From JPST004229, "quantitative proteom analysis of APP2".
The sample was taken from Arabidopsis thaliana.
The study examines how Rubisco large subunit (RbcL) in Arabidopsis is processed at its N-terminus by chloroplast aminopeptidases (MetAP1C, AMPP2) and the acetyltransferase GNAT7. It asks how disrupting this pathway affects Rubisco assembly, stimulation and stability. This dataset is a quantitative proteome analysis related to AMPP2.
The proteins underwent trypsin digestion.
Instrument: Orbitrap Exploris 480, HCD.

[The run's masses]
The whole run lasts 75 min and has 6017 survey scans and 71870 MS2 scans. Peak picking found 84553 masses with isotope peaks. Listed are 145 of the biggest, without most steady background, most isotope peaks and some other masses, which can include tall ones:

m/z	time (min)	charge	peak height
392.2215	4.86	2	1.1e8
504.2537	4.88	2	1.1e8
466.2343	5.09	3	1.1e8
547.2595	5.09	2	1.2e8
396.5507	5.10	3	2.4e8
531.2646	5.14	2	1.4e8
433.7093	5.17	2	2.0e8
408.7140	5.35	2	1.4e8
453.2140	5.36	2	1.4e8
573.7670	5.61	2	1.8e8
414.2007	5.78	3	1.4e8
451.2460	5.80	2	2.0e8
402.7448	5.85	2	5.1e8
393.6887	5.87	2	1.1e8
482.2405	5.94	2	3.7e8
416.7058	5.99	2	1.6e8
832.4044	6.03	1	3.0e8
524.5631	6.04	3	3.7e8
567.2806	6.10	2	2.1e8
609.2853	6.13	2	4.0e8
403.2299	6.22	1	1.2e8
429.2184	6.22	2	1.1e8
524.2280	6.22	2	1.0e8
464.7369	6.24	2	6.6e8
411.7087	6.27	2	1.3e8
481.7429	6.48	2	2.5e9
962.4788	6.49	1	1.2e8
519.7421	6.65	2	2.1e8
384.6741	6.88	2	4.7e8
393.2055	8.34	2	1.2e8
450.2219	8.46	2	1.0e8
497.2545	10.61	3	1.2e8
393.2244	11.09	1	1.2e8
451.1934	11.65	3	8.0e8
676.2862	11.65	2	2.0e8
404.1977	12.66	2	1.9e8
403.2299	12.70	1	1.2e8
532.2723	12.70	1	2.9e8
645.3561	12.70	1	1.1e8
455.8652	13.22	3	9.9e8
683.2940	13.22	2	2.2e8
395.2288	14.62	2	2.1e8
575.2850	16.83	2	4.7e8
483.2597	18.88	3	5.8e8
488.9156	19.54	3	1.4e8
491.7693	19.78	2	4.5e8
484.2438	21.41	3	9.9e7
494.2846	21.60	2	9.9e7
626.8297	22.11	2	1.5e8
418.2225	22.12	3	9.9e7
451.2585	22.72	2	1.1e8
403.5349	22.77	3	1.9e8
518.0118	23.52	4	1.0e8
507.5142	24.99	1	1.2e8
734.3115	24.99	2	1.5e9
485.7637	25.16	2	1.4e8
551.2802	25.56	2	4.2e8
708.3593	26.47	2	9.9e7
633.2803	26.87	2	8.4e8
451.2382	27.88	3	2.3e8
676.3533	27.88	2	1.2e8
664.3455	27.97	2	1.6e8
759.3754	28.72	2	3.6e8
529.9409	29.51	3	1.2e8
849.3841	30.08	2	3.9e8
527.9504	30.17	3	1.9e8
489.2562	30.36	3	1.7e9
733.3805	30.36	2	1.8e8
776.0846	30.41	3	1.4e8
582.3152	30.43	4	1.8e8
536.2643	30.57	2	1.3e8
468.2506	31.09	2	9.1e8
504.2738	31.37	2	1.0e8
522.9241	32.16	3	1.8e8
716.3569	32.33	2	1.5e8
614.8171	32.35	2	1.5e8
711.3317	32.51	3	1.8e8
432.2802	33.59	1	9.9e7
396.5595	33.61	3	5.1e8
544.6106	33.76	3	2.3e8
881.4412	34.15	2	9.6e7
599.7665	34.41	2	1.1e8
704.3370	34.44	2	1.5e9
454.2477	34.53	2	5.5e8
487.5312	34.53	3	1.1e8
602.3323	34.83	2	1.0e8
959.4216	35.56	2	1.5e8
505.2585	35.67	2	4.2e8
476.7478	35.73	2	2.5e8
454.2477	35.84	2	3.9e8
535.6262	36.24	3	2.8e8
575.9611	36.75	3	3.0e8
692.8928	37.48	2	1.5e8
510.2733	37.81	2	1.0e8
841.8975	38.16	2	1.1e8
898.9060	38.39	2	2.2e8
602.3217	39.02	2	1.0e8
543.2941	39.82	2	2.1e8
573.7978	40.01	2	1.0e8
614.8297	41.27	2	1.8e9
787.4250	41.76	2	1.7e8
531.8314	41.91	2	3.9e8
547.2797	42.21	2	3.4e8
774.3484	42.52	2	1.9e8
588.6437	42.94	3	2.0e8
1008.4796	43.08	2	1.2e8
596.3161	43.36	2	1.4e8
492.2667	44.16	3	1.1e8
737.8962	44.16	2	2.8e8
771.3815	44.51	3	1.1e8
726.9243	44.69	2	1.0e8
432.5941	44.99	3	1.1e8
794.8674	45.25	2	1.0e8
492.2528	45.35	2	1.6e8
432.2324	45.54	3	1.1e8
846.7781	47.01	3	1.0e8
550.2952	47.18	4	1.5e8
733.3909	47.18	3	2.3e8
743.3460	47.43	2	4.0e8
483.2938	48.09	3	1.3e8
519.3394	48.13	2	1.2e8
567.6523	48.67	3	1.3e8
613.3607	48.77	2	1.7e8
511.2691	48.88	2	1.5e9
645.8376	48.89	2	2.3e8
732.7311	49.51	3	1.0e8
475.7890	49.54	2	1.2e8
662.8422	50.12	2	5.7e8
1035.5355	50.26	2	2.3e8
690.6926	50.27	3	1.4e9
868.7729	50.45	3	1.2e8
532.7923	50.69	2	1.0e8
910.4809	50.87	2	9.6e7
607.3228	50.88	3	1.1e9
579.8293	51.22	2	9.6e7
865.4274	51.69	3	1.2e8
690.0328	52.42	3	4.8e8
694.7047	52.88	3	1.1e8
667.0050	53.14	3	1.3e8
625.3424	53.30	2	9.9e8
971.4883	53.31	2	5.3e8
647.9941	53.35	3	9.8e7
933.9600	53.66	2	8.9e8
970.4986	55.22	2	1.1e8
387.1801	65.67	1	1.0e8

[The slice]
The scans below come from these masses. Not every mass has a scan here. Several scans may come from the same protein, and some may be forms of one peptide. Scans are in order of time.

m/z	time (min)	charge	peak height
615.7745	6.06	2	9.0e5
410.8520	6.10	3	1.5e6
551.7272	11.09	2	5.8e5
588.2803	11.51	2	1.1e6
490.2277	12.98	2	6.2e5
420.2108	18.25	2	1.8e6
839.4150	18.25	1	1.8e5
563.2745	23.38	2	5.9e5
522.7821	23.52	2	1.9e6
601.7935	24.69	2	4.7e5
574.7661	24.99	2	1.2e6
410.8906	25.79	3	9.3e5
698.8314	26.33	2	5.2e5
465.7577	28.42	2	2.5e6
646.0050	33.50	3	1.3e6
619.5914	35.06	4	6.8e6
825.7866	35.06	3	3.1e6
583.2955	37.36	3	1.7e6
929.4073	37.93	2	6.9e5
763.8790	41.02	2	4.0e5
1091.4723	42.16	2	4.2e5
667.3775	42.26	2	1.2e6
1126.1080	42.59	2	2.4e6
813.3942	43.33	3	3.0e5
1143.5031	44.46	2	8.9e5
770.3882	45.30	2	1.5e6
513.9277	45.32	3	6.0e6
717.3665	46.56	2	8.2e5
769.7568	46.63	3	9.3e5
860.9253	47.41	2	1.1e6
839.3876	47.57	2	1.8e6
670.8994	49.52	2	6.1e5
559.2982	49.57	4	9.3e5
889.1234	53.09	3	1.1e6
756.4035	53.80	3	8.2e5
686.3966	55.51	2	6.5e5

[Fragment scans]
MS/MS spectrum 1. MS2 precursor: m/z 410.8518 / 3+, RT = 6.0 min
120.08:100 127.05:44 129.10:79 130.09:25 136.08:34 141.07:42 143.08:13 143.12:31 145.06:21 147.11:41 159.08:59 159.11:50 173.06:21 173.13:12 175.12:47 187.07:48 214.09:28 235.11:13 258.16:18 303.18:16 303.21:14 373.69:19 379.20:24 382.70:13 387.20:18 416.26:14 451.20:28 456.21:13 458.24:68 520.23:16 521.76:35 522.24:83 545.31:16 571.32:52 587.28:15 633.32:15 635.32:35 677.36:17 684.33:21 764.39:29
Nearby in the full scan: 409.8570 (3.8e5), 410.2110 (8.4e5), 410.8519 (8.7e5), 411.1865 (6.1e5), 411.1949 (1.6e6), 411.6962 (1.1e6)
Peptide: GDFM(+15.99)SGTTDRK
Estimated probability: 0.99
From: Protein BTR1 (BTR1, Q9LZ82)
Fragment annotation: 120.08: imm F | 129.10: y1-H2O | 147.11: y1 | 764.39: y7 | 130.09: y1-NH3 | 145.06: a2 | 173.06: b2 | 373.69: y7-H2O^2+ | 677.36: y6 | 303.21: y2 | 382.70: y7^2+ | 456.21: y8^2+

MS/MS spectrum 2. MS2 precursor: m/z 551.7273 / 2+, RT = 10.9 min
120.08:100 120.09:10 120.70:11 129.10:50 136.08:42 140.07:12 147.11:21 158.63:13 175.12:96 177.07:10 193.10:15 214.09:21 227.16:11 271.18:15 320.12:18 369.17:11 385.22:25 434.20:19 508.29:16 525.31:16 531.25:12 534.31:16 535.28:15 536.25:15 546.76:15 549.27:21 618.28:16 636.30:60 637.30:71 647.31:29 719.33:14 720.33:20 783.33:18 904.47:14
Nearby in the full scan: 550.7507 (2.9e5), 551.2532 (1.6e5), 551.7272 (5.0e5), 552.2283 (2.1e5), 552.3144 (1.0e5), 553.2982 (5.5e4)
Against scan 1, the neutral mass is about 128.09 Da lighter. Shifted by that mass: scan 1's y2 to 175.12 (y1 here), y6 to 549.27 (y5 here), y7 to 636.30 (y6 here).
Peptide: GDFM(+15.99)SGTTDR
Estimated probability: 0.90
From: Protein BTR1 (BTR1, Q9LZ82)
Fragment annotation: 120.08: imm F | 175.12: y1 | 636.30: y6 | 549.27: y5 | 783.33: y7 | 320.12: b3 | 618.28: y6-H2O | 531.25: y5-H2O

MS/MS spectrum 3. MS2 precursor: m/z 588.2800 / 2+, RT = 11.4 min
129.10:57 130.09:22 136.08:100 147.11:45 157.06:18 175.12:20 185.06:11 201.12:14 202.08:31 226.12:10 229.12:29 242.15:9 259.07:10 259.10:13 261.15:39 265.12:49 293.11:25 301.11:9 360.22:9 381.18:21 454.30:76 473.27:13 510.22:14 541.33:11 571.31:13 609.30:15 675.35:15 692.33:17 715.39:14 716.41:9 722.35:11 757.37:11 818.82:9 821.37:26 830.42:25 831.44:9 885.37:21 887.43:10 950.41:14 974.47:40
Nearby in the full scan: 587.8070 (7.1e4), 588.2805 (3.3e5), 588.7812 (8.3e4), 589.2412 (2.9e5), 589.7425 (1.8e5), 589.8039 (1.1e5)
Peptide: SNGSDSSSPPIK
Estimated probability: 0.99
From: Uncharacterized protein (AXX17_At3g46660, A0A384KXG3)
Fragment annotation: 454.30: y4 | 129.10: y1-H2O | 147.11: y1 | 974.47: y10 | 202.08: b2 | 830.42: y8 | 130.09: y1-NH3 | 715.39: y7 | 259.10: b3 | 185.06: b2-NH3 | 541.33: y5

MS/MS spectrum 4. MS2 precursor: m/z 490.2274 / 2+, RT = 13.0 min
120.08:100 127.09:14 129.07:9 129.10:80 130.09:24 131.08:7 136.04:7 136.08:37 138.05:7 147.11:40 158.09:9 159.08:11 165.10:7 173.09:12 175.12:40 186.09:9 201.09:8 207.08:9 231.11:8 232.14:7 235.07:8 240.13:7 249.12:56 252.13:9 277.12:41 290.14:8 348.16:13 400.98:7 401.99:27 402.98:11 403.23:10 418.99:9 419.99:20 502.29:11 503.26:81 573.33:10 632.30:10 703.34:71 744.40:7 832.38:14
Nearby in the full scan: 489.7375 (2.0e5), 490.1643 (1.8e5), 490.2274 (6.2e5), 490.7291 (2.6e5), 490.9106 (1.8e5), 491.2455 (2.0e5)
Peptide: FEAEPSSGR
Estimated probability: 0.99
From: Uncharacterized protein (AXX17_At3g46660, A0A384KXG3)
Fragment annotation: 120.08: imm F | 503.26: y5 | 703.34: y7 | 249.12: a2 | 277.12: b2 | 175.12: y1 | 832.38: y8 | 348.16: b3 | 173.09: EA-CO internal | 632.30: y6 | 158.09: y1-NH3 | 252.13: y5^2+ | 201.09: EA internal | 232.14: y2

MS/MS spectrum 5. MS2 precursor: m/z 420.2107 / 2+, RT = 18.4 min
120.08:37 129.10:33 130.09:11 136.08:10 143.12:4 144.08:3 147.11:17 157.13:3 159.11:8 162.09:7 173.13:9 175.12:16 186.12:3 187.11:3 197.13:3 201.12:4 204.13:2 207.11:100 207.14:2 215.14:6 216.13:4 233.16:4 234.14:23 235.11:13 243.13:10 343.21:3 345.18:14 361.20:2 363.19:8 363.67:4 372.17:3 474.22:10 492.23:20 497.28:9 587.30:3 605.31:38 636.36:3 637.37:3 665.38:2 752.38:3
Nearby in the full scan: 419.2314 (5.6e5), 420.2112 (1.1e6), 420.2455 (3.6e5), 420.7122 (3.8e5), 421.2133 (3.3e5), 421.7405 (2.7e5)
Peptide: SFIEESK
Estimated probability: 0.99
From: Protein BTR1 (BTR1, Q9LZ82)
Fragment annotation: 207.11: a2 | 605.31: y5 | 120.08: imm F | 129.10: y1-H2O | 234.14: y2 | 492.23: y4 | 147.11: y1 | 345.18: y3-H2O | 235.11: b2 | 130.09: y1-NH3 | 243.13: IE internal | 474.22: y4-H2O | 363.19: y3 | 215.14: IE-CO internal | 216.13: y2-H2O | 752.38: y6 | 372.17: IEE internal | 587.30: y5-H2O

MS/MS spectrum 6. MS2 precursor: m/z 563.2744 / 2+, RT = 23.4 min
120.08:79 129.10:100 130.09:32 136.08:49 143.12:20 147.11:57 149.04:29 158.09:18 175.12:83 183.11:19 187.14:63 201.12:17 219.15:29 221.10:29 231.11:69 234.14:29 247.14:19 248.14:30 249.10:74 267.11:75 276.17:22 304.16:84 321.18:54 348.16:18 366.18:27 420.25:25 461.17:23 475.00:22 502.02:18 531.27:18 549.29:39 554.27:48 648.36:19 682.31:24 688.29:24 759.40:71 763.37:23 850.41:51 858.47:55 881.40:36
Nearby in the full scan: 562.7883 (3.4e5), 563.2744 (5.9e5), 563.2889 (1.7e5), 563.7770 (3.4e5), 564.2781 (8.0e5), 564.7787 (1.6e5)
Peptide: QFSDVEVSSK
Estimated probability: 0.99
From: Leucine-rich repeat receptor protein kinase HPCA1 (HPCA1, Q8GZ99)
Fragment annotation: 129.10: y1-H2O | 120.08: imm F | 147.11: y1 | 321.18: y3 | 850.41: y8 | 554.27: precursor-H2O^2+ | 549.29: y5 | 130.09: y1-NH3 | 248.14: a2 | 234.14: y2 | 420.25: y4 | 688.29: b6-H2O | 763.37: y7 | 461.17: b4-NH3 | 648.36: y6 | 531.27: y5-H2O

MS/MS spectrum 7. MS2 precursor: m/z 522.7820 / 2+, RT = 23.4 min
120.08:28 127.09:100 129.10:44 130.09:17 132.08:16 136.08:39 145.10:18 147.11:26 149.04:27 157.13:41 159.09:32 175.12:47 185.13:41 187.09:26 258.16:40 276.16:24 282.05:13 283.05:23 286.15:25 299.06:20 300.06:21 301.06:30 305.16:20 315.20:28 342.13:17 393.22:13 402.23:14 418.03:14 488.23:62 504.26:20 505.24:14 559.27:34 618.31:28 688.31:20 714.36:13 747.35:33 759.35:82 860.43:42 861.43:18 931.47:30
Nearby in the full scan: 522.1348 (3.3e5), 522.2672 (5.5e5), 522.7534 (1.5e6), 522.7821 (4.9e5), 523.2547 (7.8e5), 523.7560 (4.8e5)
Peptide: IALESESPAK
Estimated probability: 0.99
From: Uncharacterized protein At3g61260 (At3g61260, Q9M2D8)
Fragment annotation: 129.10: y1-H2O | 860.43: y8 | 157.13: a2 | 185.13: b2 | 747.35: y7 | 931.47: y9 | 618.31: y6 | 315.20: y3 | 147.11: y1 | 130.09: y1-NH3 | 402.23: y4
Likely co-fragmented peptide: VWAEAPDEK, charge 2, m/z 522.75; its peaks: 276.16: y2 | 286.15: b2 | 488.23: y4 | 559.27: y5 | 688.31: y6 | 759.35: y7

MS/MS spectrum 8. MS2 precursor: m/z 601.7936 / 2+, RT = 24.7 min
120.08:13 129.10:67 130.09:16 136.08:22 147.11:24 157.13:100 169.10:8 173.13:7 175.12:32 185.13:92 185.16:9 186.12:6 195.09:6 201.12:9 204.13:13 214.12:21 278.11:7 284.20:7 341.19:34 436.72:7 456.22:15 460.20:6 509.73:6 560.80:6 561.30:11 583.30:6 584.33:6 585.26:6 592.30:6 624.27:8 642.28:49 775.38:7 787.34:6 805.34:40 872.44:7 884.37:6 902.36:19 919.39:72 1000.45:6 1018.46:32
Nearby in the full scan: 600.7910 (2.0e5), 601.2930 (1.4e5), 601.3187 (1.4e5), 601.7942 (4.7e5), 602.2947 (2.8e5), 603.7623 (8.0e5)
Peptide: ALVNYGEDHGK
Estimated probability: 0.99
From: Large ribosomal subunit protein eL14y (RPL14B, Q9T043)
Fragment annotation: 157.13: a2 | 185.13: b2 | 919.39: y8 | 129.10: y1-H2O | 642.28: y6 | 805.34: y7 | 341.19: y3 | 1018.46: y9 | 147.11: y1 | 136.08: imm Y | 214.12: VN internal | 902.36: y8-NH3 | 130.09: y1-NH3 | 456.22: y4 | 204.13: y2 | 561.30: b5 | 624.27: y6-H2O | 284.20: b3 | 278.11: NY internal | 787.34: y7-H2O | 460.20: y8^2+ | 509.73: y9^2+ | 1000.45: y9-H2O | 186.12: y2-H2O | 195.09: HG internal | 585.26: y5

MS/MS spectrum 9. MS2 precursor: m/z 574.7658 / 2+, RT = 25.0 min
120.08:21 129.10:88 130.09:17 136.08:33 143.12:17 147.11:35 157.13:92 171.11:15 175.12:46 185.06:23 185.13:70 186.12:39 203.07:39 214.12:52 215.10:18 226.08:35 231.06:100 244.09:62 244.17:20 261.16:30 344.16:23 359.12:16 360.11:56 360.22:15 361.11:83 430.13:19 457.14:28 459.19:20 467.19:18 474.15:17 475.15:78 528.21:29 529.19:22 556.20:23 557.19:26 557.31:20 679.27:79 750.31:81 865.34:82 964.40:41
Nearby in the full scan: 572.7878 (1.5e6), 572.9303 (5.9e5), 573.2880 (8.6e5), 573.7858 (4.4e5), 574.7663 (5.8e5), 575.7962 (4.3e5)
Peptide: ALVDAPDM(+31.99)ER
Estimated probability: 0.85
From: Large ribosomal subunit protein eL14y (RPL14B, Q9T043) (or a close relative)
Fragment annotation: 157.13: a2 | 865.34: y7 | 750.31: y6 | 679.27: y5 | 185.13: b2 | 175.12: y1 | 964.40: y8 | 467.19: y3

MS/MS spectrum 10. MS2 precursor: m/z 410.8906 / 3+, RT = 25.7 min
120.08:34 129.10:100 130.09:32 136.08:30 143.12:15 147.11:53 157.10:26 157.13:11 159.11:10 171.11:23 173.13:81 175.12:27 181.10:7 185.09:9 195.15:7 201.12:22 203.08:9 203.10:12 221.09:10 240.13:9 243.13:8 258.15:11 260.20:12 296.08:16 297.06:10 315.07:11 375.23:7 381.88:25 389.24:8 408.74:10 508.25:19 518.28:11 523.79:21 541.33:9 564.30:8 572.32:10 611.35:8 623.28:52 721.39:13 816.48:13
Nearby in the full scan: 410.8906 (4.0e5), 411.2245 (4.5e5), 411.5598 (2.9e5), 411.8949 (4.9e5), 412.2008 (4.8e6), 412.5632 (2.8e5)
Peptide: SPTEGLKELEK
Estimated probability: 0.99
From: Tryptophan synthase alpha chain, chloroplastic (TSA1, Q42529)
Fragment annotation: 129.10: y1-H2O | 147.11: y1 | 130.09: y1-NH3 | 157.10: a2 | 381.88: y10^3+ | 523.79: y9^2+ | 816.48: y7 | 258.15: a3 | 518.28: y4 | 572.32: y10^2+ | 408.74: y7^2+ | 185.09: b2 | 389.24: y3

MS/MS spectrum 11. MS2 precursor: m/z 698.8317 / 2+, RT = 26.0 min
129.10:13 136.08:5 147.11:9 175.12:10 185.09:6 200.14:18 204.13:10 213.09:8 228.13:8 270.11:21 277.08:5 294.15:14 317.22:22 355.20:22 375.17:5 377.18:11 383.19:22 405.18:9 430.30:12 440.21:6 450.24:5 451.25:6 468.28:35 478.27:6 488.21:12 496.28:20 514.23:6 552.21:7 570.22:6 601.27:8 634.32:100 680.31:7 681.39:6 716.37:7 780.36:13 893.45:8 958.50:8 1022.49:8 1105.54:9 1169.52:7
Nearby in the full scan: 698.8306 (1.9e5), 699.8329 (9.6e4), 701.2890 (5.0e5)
Peptide: NIM(+15.99)EITQM(+15.99)TGAR
Estimated probability: 0.90
From: Protein BTR1 (BTR1, Q9LZ82)
Fragment annotation: 200.14: a2 | 780.36: y7 | 175.12: y1 | 893.45: y8 | 228.13: b2 | 1022.49: y9 | 1169.52: y10 | 716.37: y7-CH4SO | 440.21: b4-CH4SO | 375.17: b3

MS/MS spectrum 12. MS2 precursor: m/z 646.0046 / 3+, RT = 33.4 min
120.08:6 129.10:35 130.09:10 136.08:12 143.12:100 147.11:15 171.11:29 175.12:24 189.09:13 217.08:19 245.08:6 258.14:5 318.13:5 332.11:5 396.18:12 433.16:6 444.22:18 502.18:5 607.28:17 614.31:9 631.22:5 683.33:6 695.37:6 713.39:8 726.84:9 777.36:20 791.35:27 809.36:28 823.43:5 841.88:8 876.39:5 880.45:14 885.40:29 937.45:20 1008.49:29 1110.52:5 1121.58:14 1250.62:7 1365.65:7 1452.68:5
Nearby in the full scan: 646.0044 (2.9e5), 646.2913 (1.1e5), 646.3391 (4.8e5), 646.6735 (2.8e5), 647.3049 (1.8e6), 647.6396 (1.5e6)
Peptide: LKNEEVITEGGANASLYK
Estimated probability: 0.90
From: At1g70770 (F15H11.2, Q9S791)
Fragment annotation: 129.10: y1-H2O | 147.11: y1 | 880.45: y9 | 136.08: imm Y | 130.09: y1-NH3 | 614.31: b5 | 713.39: b6 | 695.37: y6 | 823.43: y8

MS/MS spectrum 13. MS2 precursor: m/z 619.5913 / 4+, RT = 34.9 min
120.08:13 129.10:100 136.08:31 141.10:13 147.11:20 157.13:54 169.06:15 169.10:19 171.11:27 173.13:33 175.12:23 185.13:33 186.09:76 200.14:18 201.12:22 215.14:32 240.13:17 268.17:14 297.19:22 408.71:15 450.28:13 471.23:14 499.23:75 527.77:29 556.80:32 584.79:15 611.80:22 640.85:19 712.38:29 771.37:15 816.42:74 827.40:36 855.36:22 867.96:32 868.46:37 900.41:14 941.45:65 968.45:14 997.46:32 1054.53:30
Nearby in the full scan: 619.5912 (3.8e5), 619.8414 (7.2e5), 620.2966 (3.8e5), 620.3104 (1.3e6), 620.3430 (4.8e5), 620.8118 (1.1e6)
Peptide: ALTVVEKPVEEPAPAKPASASLDR
Estimated probability: 0.90
From: Uncharacterized protein At3g61260 (At3g61260, Q9M2D8)
Fragment annotation: 816.42: y8 | 157.13: a2 | 868.46: y17^2+ iso1 | 185.13: b2 | 556.80: y11^2+ | 867.96: y17^2+ | 175.12: y1 | 297.19: PAK internal | 640.85: y13^2+ | 240.13: APA internal | 408.71: y8^2+ | 268.17: b3-H2O

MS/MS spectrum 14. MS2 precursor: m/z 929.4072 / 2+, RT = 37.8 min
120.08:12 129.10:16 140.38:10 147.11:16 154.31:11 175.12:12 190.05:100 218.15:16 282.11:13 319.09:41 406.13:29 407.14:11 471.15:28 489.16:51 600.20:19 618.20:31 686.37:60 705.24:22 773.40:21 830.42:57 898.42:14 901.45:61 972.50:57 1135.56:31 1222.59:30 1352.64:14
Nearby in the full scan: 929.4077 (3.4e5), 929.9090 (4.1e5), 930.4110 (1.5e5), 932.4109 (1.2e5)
Peptide: (+42.01)-M(+15.99)ESTESYAAGSPEELAK
Estimated probability: 0.99
From: Protein BTR1 (BTR1, Q9LZ82)
Fragment annotation: 190.05: b1 | 901.45: y9 | 686.37: y6 | 972.50: y10 | 830.42: y8 | 489.16: b4-H2O | 319.09: b2 | 1135.56: y11 | 618.20: b5-H2O | 1222.59: y12 | 406.13: b3 | 705.24: b6-H2O | 773.40: y7 | 147.11: y1 | 129.10: y1-H2O | 218.15: y2

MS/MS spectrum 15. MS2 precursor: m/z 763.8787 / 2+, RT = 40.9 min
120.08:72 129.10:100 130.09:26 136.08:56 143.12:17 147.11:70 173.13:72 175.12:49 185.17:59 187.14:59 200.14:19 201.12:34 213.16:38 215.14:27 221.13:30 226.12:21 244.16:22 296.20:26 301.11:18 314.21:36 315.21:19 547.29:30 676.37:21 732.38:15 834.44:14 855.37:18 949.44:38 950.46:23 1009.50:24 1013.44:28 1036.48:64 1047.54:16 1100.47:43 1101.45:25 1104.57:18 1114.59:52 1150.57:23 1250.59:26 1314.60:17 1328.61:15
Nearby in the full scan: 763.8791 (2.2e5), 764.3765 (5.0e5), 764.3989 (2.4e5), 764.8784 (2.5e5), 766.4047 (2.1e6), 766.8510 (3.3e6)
Peptide: LVTLSGTFEEQM(+15.99)R
Estimated probability: 0.99
From: Protein BTR1 (BTR1, Q9LZ82)
Fragment annotation: 120.08: imm F | 1036.48: y9-CH4SO | 185.17: a2 | 175.12: y1 | 1100.47: y9 | 213.16: b2 | 949.44: y8-CH4SO | 314.21: b3 | 1013.44: y8 | 296.20: b3-H2O | 855.37: y6 | 1314.60: y11

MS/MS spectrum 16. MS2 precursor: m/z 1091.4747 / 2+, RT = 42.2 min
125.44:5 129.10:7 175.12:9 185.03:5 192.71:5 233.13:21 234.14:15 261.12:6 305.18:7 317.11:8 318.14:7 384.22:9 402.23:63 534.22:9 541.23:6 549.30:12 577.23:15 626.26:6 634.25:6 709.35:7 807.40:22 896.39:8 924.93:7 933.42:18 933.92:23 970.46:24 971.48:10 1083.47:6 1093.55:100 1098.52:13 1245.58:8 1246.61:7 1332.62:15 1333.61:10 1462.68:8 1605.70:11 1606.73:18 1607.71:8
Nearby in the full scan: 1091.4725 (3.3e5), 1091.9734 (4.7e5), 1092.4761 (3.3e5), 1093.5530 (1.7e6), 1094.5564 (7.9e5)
Peptide: GSGDPYGSESFQYSGNFPASK
Estimated probability: 0.99
From: Leucine-rich repeat receptor protein kinase HPCA1 (HPCA1, Q8GZ99)
Fragment annotation: 402.23: y4 | 970.46: y9 | 933.92: y17^2+ iso1 | 807.40: y8 | 233.13: PY-CO internal | 933.42: y17^2+ | 577.23: b6 | 1332.62: y12 | 234.14: y2 | 1098.52: y10 | 549.30: y5 | 1605.70: y15 | 534.22: PYGSE internal | 384.22: y4-H2O | 317.11: b4 | 1245.58: y11 | 318.14: PYG internal | 305.18: y3 | 129.10: y1-H2O | 634.25: b7 | 261.12: PY internal

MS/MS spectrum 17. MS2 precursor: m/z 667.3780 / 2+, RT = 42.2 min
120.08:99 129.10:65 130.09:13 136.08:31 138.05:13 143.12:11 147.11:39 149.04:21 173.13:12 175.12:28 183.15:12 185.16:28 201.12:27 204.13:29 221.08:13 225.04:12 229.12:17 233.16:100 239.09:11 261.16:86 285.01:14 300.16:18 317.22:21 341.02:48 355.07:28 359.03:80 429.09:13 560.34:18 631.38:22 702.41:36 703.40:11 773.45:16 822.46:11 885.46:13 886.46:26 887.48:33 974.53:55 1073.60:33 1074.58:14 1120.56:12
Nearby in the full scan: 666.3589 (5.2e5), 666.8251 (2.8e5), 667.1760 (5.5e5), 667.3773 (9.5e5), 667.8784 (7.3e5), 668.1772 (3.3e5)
Peptide: FLVSNAAAGSVIGK
Estimated probability: 0.99
From: Protein BTR1 (BTR1, Q9LZ82)
Fragment annotation: 233.16: a2 | 120.08: imm F | 261.16: b2 | 129.10: y1-H2O | 974.53: y11 | 147.11: y1 | 702.41: y8 | 1073.60: y12 | 204.13: y2 | 631.38: y7 | 317.22: y3 | 560.34: y6 | 773.45: y9 | 130.09: y1-NH3

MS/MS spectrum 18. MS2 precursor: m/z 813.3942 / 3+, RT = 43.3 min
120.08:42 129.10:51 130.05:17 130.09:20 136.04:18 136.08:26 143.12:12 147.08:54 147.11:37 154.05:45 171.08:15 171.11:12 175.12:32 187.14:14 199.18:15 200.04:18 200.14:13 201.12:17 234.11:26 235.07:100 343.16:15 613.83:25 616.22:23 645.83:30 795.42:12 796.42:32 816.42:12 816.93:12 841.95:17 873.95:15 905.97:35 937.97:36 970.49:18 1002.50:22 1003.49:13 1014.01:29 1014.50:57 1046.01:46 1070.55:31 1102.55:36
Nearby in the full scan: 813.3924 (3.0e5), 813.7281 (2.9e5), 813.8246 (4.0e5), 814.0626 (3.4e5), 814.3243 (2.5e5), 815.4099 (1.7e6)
Peptide: SM(+15.99)ISEGADIIDIGAQSTRPM(+15.99)ASR
Estimated probability: 0.90
From: Folate synthesis bifunctional protein, mitochondrial (MitHPPK/DHPS, Q9SZV3)
Fragment annotation: 235.07: b2 | 1014.50: y20-CH4SO^2+ iso1 | 1046.01: y20^2+ | 1102.55: y21^2+ | 937.97: y18^2+ | 905.97: y18-CH4SO^2+ | 175.12: y1 | 1070.55: y21-CH4SO^2+ | 645.83: y12^2+ | 1014.01: y20-CH4SO^2+ | 613.83: y12-CH4SO^2+ | 1002.50: y19^2+ | 970.49: y19-CH4SO^2+ | 873.95: y16^2+ | 171.08: b2-CH4SO | 816.42: y15^2+

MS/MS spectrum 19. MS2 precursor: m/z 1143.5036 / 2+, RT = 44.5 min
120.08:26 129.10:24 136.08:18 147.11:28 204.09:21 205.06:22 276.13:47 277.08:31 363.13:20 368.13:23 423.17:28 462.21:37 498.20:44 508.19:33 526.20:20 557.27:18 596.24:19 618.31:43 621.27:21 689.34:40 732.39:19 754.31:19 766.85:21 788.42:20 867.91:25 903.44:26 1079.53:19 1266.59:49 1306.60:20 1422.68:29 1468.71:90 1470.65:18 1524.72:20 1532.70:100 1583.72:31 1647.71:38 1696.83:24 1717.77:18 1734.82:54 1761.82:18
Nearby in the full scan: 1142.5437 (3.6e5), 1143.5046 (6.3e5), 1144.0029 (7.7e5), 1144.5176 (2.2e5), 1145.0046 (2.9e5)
Peptide: GTM(+15.99)GYLDPEYYM(+15.99)TNQLTEK
Estimated probability: 0.90
From: Leucine-rich repeat receptor protein kinase HPCA1 (HPCA1, Q8GZ99) (or a close relative)
Fragment annotation: 1532.70: y12 | 498.20: a5 | 1647.71: y13 | 508.19: b5-H2O | 1583.72: y13-CH4SO | 147.11: y1 | 129.10: y1-H2O | 368.13: M(+15.99)GY internal | 766.85: y12^2+ | 621.27: b6-H2O | 526.20: b5 | 1306.60: y10 | 363.13: b4 | 1079.53: y9-CH4SO | 754.31: b7 | 732.39: y6 | 136.08: imm Y
Likely co-fragmented peptide: FQM(+15.99)EPNTGVTFDDVAGVDEAK, charge 2, m/z 1143.51; its peaks: 276.13: b2 | 423.17: b3 | 788.42: y8 | 903.44: y9 | 1266.59: y12 | 1422.68: y14 | 1734.82: y17

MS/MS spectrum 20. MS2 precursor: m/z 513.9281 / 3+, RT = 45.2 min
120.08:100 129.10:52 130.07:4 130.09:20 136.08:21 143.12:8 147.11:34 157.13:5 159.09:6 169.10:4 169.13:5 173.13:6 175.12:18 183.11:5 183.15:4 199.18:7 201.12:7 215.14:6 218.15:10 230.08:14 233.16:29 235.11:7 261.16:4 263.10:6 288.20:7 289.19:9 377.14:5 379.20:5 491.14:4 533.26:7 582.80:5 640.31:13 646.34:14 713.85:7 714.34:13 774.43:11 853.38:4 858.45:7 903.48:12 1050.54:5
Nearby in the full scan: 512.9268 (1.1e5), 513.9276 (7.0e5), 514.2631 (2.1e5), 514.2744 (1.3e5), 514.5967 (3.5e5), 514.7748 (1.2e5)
Peptide: LFDNFEKLEDAAK
Estimated probability: 0.99
From: Photosynthetic NDH subunit of lumenal location 3, chloroplastic (PNSL3, Q9SGH4)
Fragment annotation: 120.08: imm F | 129.10: y1-H2O | 147.11: y1 | 233.16: a2 | 130.09: y1-NH3 | 646.34: y6 | 230.08: DN internal | 640.31: y11^2+ | 903.48: y8 | 774.43: y7 | 218.15: y2 | 289.19: y3 | 713.85: y12^2+ | 201.12: y2-NH3 | 533.26: y5 | 235.11: FD-CO internal | 263.10: FD internal | 377.14: FDN internal | 582.80: y10^2+ | 1050.54: y9 | 261.16: b2

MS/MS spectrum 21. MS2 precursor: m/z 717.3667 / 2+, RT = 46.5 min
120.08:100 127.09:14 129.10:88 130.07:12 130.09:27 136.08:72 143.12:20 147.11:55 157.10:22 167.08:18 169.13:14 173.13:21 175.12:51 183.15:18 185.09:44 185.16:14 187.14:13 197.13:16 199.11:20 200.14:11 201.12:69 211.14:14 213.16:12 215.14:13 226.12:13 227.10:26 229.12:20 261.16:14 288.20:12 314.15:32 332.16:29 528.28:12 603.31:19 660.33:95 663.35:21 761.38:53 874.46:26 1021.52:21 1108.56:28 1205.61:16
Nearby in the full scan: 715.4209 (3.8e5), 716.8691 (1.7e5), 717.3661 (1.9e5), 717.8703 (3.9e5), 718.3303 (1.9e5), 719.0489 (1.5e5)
Peptide: DLPSFLTPSNTNK
Estimated probability: 0.99
From: UDP-glycosyltransferase 75B1 (UGT75B1, Q9LR44)
Fragment annotation: 120.08: imm F | 660.33: y6 | 129.10: y1-H2O | 201.12: a2 | 147.11: y1 | 761.38: y7 | 185.09: PS internal | 314.15: PSF-H2O internal | 332.16: PSF internal | 1108.56: y10 | 130.09: y1-NH3 | 874.46: y8 | 157.10: PS-CO internal | 1021.52: y9 | 199.11: TP internal | 229.12: b2 | 603.31: y11^2+ | 167.08: PS-H2O internal | 183.15: LP-CO internal | 1205.61: y11 | 197.13: LT-H2O internal | 211.14: LP internal | 261.16: y2 | 187.14: LT-CO internal | 215.14: LT internal

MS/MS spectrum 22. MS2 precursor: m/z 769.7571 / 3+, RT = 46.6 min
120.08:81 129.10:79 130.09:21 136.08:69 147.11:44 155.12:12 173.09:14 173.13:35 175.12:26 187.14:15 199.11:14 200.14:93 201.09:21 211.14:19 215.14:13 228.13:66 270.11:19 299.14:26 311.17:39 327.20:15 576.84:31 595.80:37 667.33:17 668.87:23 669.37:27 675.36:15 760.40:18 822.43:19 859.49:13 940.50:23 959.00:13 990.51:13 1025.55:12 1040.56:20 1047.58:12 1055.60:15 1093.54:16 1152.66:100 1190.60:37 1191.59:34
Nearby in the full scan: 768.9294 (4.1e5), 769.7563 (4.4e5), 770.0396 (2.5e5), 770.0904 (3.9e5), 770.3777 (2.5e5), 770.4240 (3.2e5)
Peptide: NLTVGELNDAKPPVVTLNGVEK
Estimated probability: 0.90
From: Chloride channel protein CLC-a (CLC-A, P92941)
Fragment annotation: 1152.66: y11 | 200.14: a2 | 129.10: y1-H2O | 228.13: b2 | 147.11: y1 | 311.17: b3-H2O | 576.84: y11^2+ | 940.50: y18^2+ | 130.09: y1-NH3 | 1040.56: y20^2+ | 1055.60: y10 | 675.36: b13^2+ | 859.49: y8

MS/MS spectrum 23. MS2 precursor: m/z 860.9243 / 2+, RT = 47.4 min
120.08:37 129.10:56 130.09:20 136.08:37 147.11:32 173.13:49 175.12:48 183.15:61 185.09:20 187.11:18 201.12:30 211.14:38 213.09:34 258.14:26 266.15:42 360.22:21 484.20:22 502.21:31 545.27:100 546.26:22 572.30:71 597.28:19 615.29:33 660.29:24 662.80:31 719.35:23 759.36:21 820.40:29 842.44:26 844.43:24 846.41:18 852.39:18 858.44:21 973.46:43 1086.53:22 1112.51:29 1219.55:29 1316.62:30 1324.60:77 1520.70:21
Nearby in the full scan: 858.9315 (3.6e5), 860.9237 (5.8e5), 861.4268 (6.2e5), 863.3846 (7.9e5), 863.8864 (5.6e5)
Peptide: TVGFTEIDVVDPESGR
Estimated probability: 0.99
From: Probable acyl-activating enzyme 5, peroxisomal (AAE5, Q9FFE6)
Fragment annotation: 545.27: y5 | 173.13: a2 | 175.12: y1 | 973.46: y9 | 120.08: imm F | 201.12: b2 | 1316.62: y12 | 258.14: b3 | 660.29: y6 | 1086.53: y10 | 1520.70: y14 | 858.44: y8 | 759.36: y7 | 852.39: precursor-NH3^2+

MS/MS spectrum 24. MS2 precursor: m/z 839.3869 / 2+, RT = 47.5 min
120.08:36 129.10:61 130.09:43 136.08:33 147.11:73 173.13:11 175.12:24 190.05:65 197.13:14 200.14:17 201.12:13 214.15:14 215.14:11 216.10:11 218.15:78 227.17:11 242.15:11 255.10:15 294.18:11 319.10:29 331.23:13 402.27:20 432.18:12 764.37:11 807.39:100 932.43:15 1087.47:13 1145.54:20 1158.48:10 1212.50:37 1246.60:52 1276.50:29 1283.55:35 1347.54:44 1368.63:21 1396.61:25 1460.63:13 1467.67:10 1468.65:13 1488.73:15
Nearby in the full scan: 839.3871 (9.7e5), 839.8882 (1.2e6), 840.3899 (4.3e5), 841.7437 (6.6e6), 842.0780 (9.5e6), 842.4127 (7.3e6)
Peptide: no confident match

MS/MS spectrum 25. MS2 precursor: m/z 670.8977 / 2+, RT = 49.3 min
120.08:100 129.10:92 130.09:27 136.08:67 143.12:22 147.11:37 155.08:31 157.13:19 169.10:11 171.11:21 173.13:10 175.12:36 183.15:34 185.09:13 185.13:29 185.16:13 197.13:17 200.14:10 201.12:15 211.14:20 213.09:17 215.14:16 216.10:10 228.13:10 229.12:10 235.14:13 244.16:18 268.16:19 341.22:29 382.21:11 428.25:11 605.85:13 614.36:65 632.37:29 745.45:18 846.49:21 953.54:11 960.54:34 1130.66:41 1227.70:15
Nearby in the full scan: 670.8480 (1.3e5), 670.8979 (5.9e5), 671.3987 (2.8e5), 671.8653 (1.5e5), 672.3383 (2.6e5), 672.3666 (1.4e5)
Peptide: IPGLNTLSVSLAR
Estimated probability: 0.99
From: Germin-like protein subfamily 2 member 2 (At1g02335, Q9FZ27)
Fragment annotation: 614.36: y12^2+ | 1130.66: y11 | 175.12: y1 | 960.54: y9 | 183.15: a2 | 632.37: y6 | 846.49: y8 | 211.14: b2 | 268.16: b3 | 745.45: y7 | 1227.70: y12 | 605.85: y12-NH3^2+ | 382.21: PGLN internal

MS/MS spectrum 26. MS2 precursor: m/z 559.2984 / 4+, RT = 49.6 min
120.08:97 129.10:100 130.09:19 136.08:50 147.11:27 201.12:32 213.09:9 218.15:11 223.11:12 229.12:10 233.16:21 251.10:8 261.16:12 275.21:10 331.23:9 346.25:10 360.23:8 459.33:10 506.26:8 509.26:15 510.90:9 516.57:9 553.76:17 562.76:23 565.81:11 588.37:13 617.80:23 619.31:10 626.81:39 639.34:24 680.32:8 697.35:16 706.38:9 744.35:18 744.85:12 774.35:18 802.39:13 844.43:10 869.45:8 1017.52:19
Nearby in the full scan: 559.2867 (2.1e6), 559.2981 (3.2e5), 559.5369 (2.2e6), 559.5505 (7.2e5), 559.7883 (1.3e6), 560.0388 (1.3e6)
Peptide: DLKPENFLFLSKDENSPLK
Estimated probability: 0.90
From: Calcium-dependent protein kinase 3 (CPK3, Q42479)
Fragment annotation: 129.10: y1-H2O | 120.08: imm F | 201.12: a2 | 147.11: y1 | 639.34: y11^2+ | 130.09: y1-NH3 | 1017.52: y9 | 697.35: b6 | 509.26: y9^2+ | 802.39: y7 | 565.81: y10^2+ | 844.43: b7 | 229.12: b2 | 680.32: b6-NH3

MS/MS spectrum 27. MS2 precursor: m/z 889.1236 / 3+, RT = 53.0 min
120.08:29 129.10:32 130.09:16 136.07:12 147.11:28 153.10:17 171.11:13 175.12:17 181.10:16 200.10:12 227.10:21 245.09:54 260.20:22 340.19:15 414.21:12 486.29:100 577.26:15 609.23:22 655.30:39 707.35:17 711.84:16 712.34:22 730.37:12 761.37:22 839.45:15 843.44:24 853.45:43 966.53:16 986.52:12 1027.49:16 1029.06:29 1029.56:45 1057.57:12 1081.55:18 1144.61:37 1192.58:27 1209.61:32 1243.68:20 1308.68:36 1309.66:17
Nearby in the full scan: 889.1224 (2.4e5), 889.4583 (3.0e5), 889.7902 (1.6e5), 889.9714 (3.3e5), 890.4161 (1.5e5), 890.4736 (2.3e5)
Peptide: PM(+15.99)YSNPPLHGAQLVSTILEDPELK
Estimated probability: 0.90
From: Aspartate aminotransferase, mitochondrial (ASP1, P46643)
Fragment annotation: 486.29: y4 | 245.09: b2 | 1029.56: y19^2+ iso1 | 655.30: b12^2+ | 1144.61: y10 | 129.10: y1-H2O | 1029.06: y19^2+ | 147.11: y1 | 843.44: y7 | 761.37: b14^2+ | 609.23: b5 | 260.20: y2 | 712.34: y6-H2O | 227.10: PE internal | 1243.68: y11 | 711.84: b13^2+ | 181.10: b2-CH4SO | 130.09: y1-NH3 | 340.19: PEL internal | 200.10: AQ internal | 1057.57: y9 | 136.07: imm Y

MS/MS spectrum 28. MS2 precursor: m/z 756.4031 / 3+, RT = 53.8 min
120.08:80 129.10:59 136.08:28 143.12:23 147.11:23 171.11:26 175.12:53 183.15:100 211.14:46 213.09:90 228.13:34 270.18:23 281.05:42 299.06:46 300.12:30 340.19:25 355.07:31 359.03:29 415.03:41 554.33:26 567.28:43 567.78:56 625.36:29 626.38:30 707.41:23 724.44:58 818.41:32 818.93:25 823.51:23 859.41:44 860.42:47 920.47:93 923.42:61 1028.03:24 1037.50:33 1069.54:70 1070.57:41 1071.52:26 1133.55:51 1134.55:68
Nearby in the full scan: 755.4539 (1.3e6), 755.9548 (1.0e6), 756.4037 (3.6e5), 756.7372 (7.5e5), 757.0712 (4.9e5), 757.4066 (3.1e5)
Peptide: AVGVQGLVVPDVPLEETEM(+15.99)LR
Estimated probability: 0.90
From: Tryptophan synthase alpha chain, chloroplastic (TSA1, Q42529)
Fragment annotation: 1134.55: y9 iso1 | 923.42: y7 | 724.44: b8 | 567.78: y9^2+ iso1 | 175.12: y1 | 1133.55: y9 | 860.42: y7-CH4SO iso1 | 859.41: y7-CH4SO | 567.28: y9^2+ | 228.13: b3 | 625.36: b7 | 171.11: b2 | 340.19: PLE internal | 823.51: b9 | 270.18: GLV internal | 143.12: a2 | 707.41: b8-NH3

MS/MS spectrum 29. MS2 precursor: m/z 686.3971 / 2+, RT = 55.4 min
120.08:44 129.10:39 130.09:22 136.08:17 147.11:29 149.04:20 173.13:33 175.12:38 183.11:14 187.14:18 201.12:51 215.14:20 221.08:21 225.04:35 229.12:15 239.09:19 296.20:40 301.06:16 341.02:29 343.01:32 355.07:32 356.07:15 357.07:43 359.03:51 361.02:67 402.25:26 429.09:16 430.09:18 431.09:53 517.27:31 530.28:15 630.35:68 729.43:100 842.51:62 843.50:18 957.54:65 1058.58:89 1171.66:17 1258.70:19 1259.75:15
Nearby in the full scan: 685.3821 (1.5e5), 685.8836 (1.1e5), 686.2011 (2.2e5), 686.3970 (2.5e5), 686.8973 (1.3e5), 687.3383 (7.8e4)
Peptide: LSLTDIVIDINR
Estimated probability: 0.99
From: Large ribosomal subunit protein eL14y (RPL14B, Q9T043) (or a close relative)
Fragment annotation: 729.43: y6 | 1058.58: y9 | 630.35: y5 | 957.54: y8 | 842.51: y7 | 201.12: b2 | 296.20: b3-H2O | 175.12: y1 | 173.13: a2 | 517.27: y4 | 402.25: y3 | 215.14: LT internal | 1258.70: y11 | 187.14: LT-CO internal | 1171.66: y10 | 530.28: b5 | 229.12: DI internal | 183.11: b2-H2O

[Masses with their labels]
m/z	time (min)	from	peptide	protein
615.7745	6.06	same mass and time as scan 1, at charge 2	GDFM(+15.99)SGTTDRK	BTR1
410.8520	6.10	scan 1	GDFM(+15.99)SGTTDRK	BTR1
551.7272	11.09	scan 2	GDFM(+15.99)SGTTDR	BTR1
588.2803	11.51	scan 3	SNGSDSSSPPIK	Uncharacterized protein (A0A384KXG3)
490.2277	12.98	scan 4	FEAEPSSGR	Uncharacterized protein (A0A384KXG3)
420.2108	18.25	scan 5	SFIEESK	BTR1
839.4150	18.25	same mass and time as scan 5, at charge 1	SFIEESK	BTR1
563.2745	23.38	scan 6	QFSDVEVSSK	HPCA1
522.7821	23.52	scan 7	IALESESPAK	At3g61260
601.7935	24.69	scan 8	ALVNYGEDHGK	RPL14B
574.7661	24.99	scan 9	ALVDAPDM(+31.99)ER	RPL14B (or a close relative)
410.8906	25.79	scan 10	SPTEGLKELEK	TSA1
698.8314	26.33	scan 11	NIM(+15.99)EITQM(+15.99)TGAR	BTR1
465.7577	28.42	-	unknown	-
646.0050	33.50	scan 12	LKNEEVITEGGANASLYK	F15H11.2
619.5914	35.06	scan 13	ALTVVEKPVEEPAPAKPASASLDR	At3g61260
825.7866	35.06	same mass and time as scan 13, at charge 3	ALTVVEKPVEEPAPAKPASASLDR	At3g61260
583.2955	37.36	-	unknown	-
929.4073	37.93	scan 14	(+42.01)-M(+15.99)ESTESYAAGSPEELAK	BTR1
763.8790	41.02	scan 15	LVTLSGTFEEQM(+15.99)R	BTR1
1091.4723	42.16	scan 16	GSGDPYGSESFQYSGNFPASK	HPCA1
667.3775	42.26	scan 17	FLVSNAAAGSVIGK	BTR1
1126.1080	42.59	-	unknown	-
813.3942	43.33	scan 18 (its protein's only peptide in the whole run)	SM(+15.99)ISEGADIIDIGAQSTRPM(+15.99)ASR	MitHPPK/DHPS (rests on one peptide)
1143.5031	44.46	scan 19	GTM(+15.99)GYLDPEYYM(+15.99)TNQLTEK	HPCA1 (or a close relative)
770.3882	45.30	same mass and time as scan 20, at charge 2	LFDNFEKLEDAAK	PNSL3
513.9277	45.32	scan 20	LFDNFEKLEDAAK	PNSL3
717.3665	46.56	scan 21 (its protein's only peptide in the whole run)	DLPSFLTPSNTNK	UGT75B1 (rests on one peptide)
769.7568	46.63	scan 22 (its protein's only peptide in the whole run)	NLTVGELNDAKPPVVTLNGVEK	CLC-A (rests on one peptide)
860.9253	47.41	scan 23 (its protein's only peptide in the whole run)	TVGFTEIDVVDPESGR	AAE5 (rests on one peptide)
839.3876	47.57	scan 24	unknown	-
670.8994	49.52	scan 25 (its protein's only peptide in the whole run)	IPGLNTLSVSLAR	At1g02335 (rests on one peptide)
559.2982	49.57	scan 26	DLKPENFLFLSKDENSPLK	CPK3
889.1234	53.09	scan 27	PM(+15.99)YSNPPLHGAQLVSTILEDPELK	ASP1
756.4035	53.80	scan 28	AVGVQGLVVPDVPLEETEM(+15.99)LR	TSA1
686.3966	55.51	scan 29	LSLTDIVIDINR	RPL14B (or a close relative)

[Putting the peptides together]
- Scans 1, 2, 5, 11, 14, 15 and 17: 7 peptides of Protein BTR1 (BTR1, Q9LZ82). These scans cover residues 1-17, 39-52, 145-151, 170-182, 255-266 and 273-283 of its 313 residues.
- Scans 3 and 4: 2 peptides of Uncharacterized protein (AXX17_At3g46660, A0A384KXG3). These scans cover residues 10-21 and 78-86 of its 145 residues.
- Scans 6, 16 and 19: 3 peptides of Leucine-rich repeat receptor protein kinase HPCA1 (HPCA1, Q8GZ99). These scans cover residues 544-553, 794-812 and 929-949 of its 953 residues. 1 of the peptides could also come from a close relative.
- Scans 7 and 13: 2 peptides of Uncharacterized protein At3g61260 (At3g61260, Q9M2D8). These scans cover residues 7-16 and 68-91 of its 212 residues.
- Scans 8, 9 and 29: 3 peptides of Large ribosomal subunit protein eL14y (RPL14B, Q9T043). These scans cover residues 13-23, 36-45 and 53-64 of its 134 residues. 2 of the peptides could also come from a close relative.
- Scans 10 and 28: 2 peptides of Tryptophan synthase alpha chain, chloroplastic (TSA1, Q42529). These scans cover residues 166-186 and 292-302 of its 312 residues.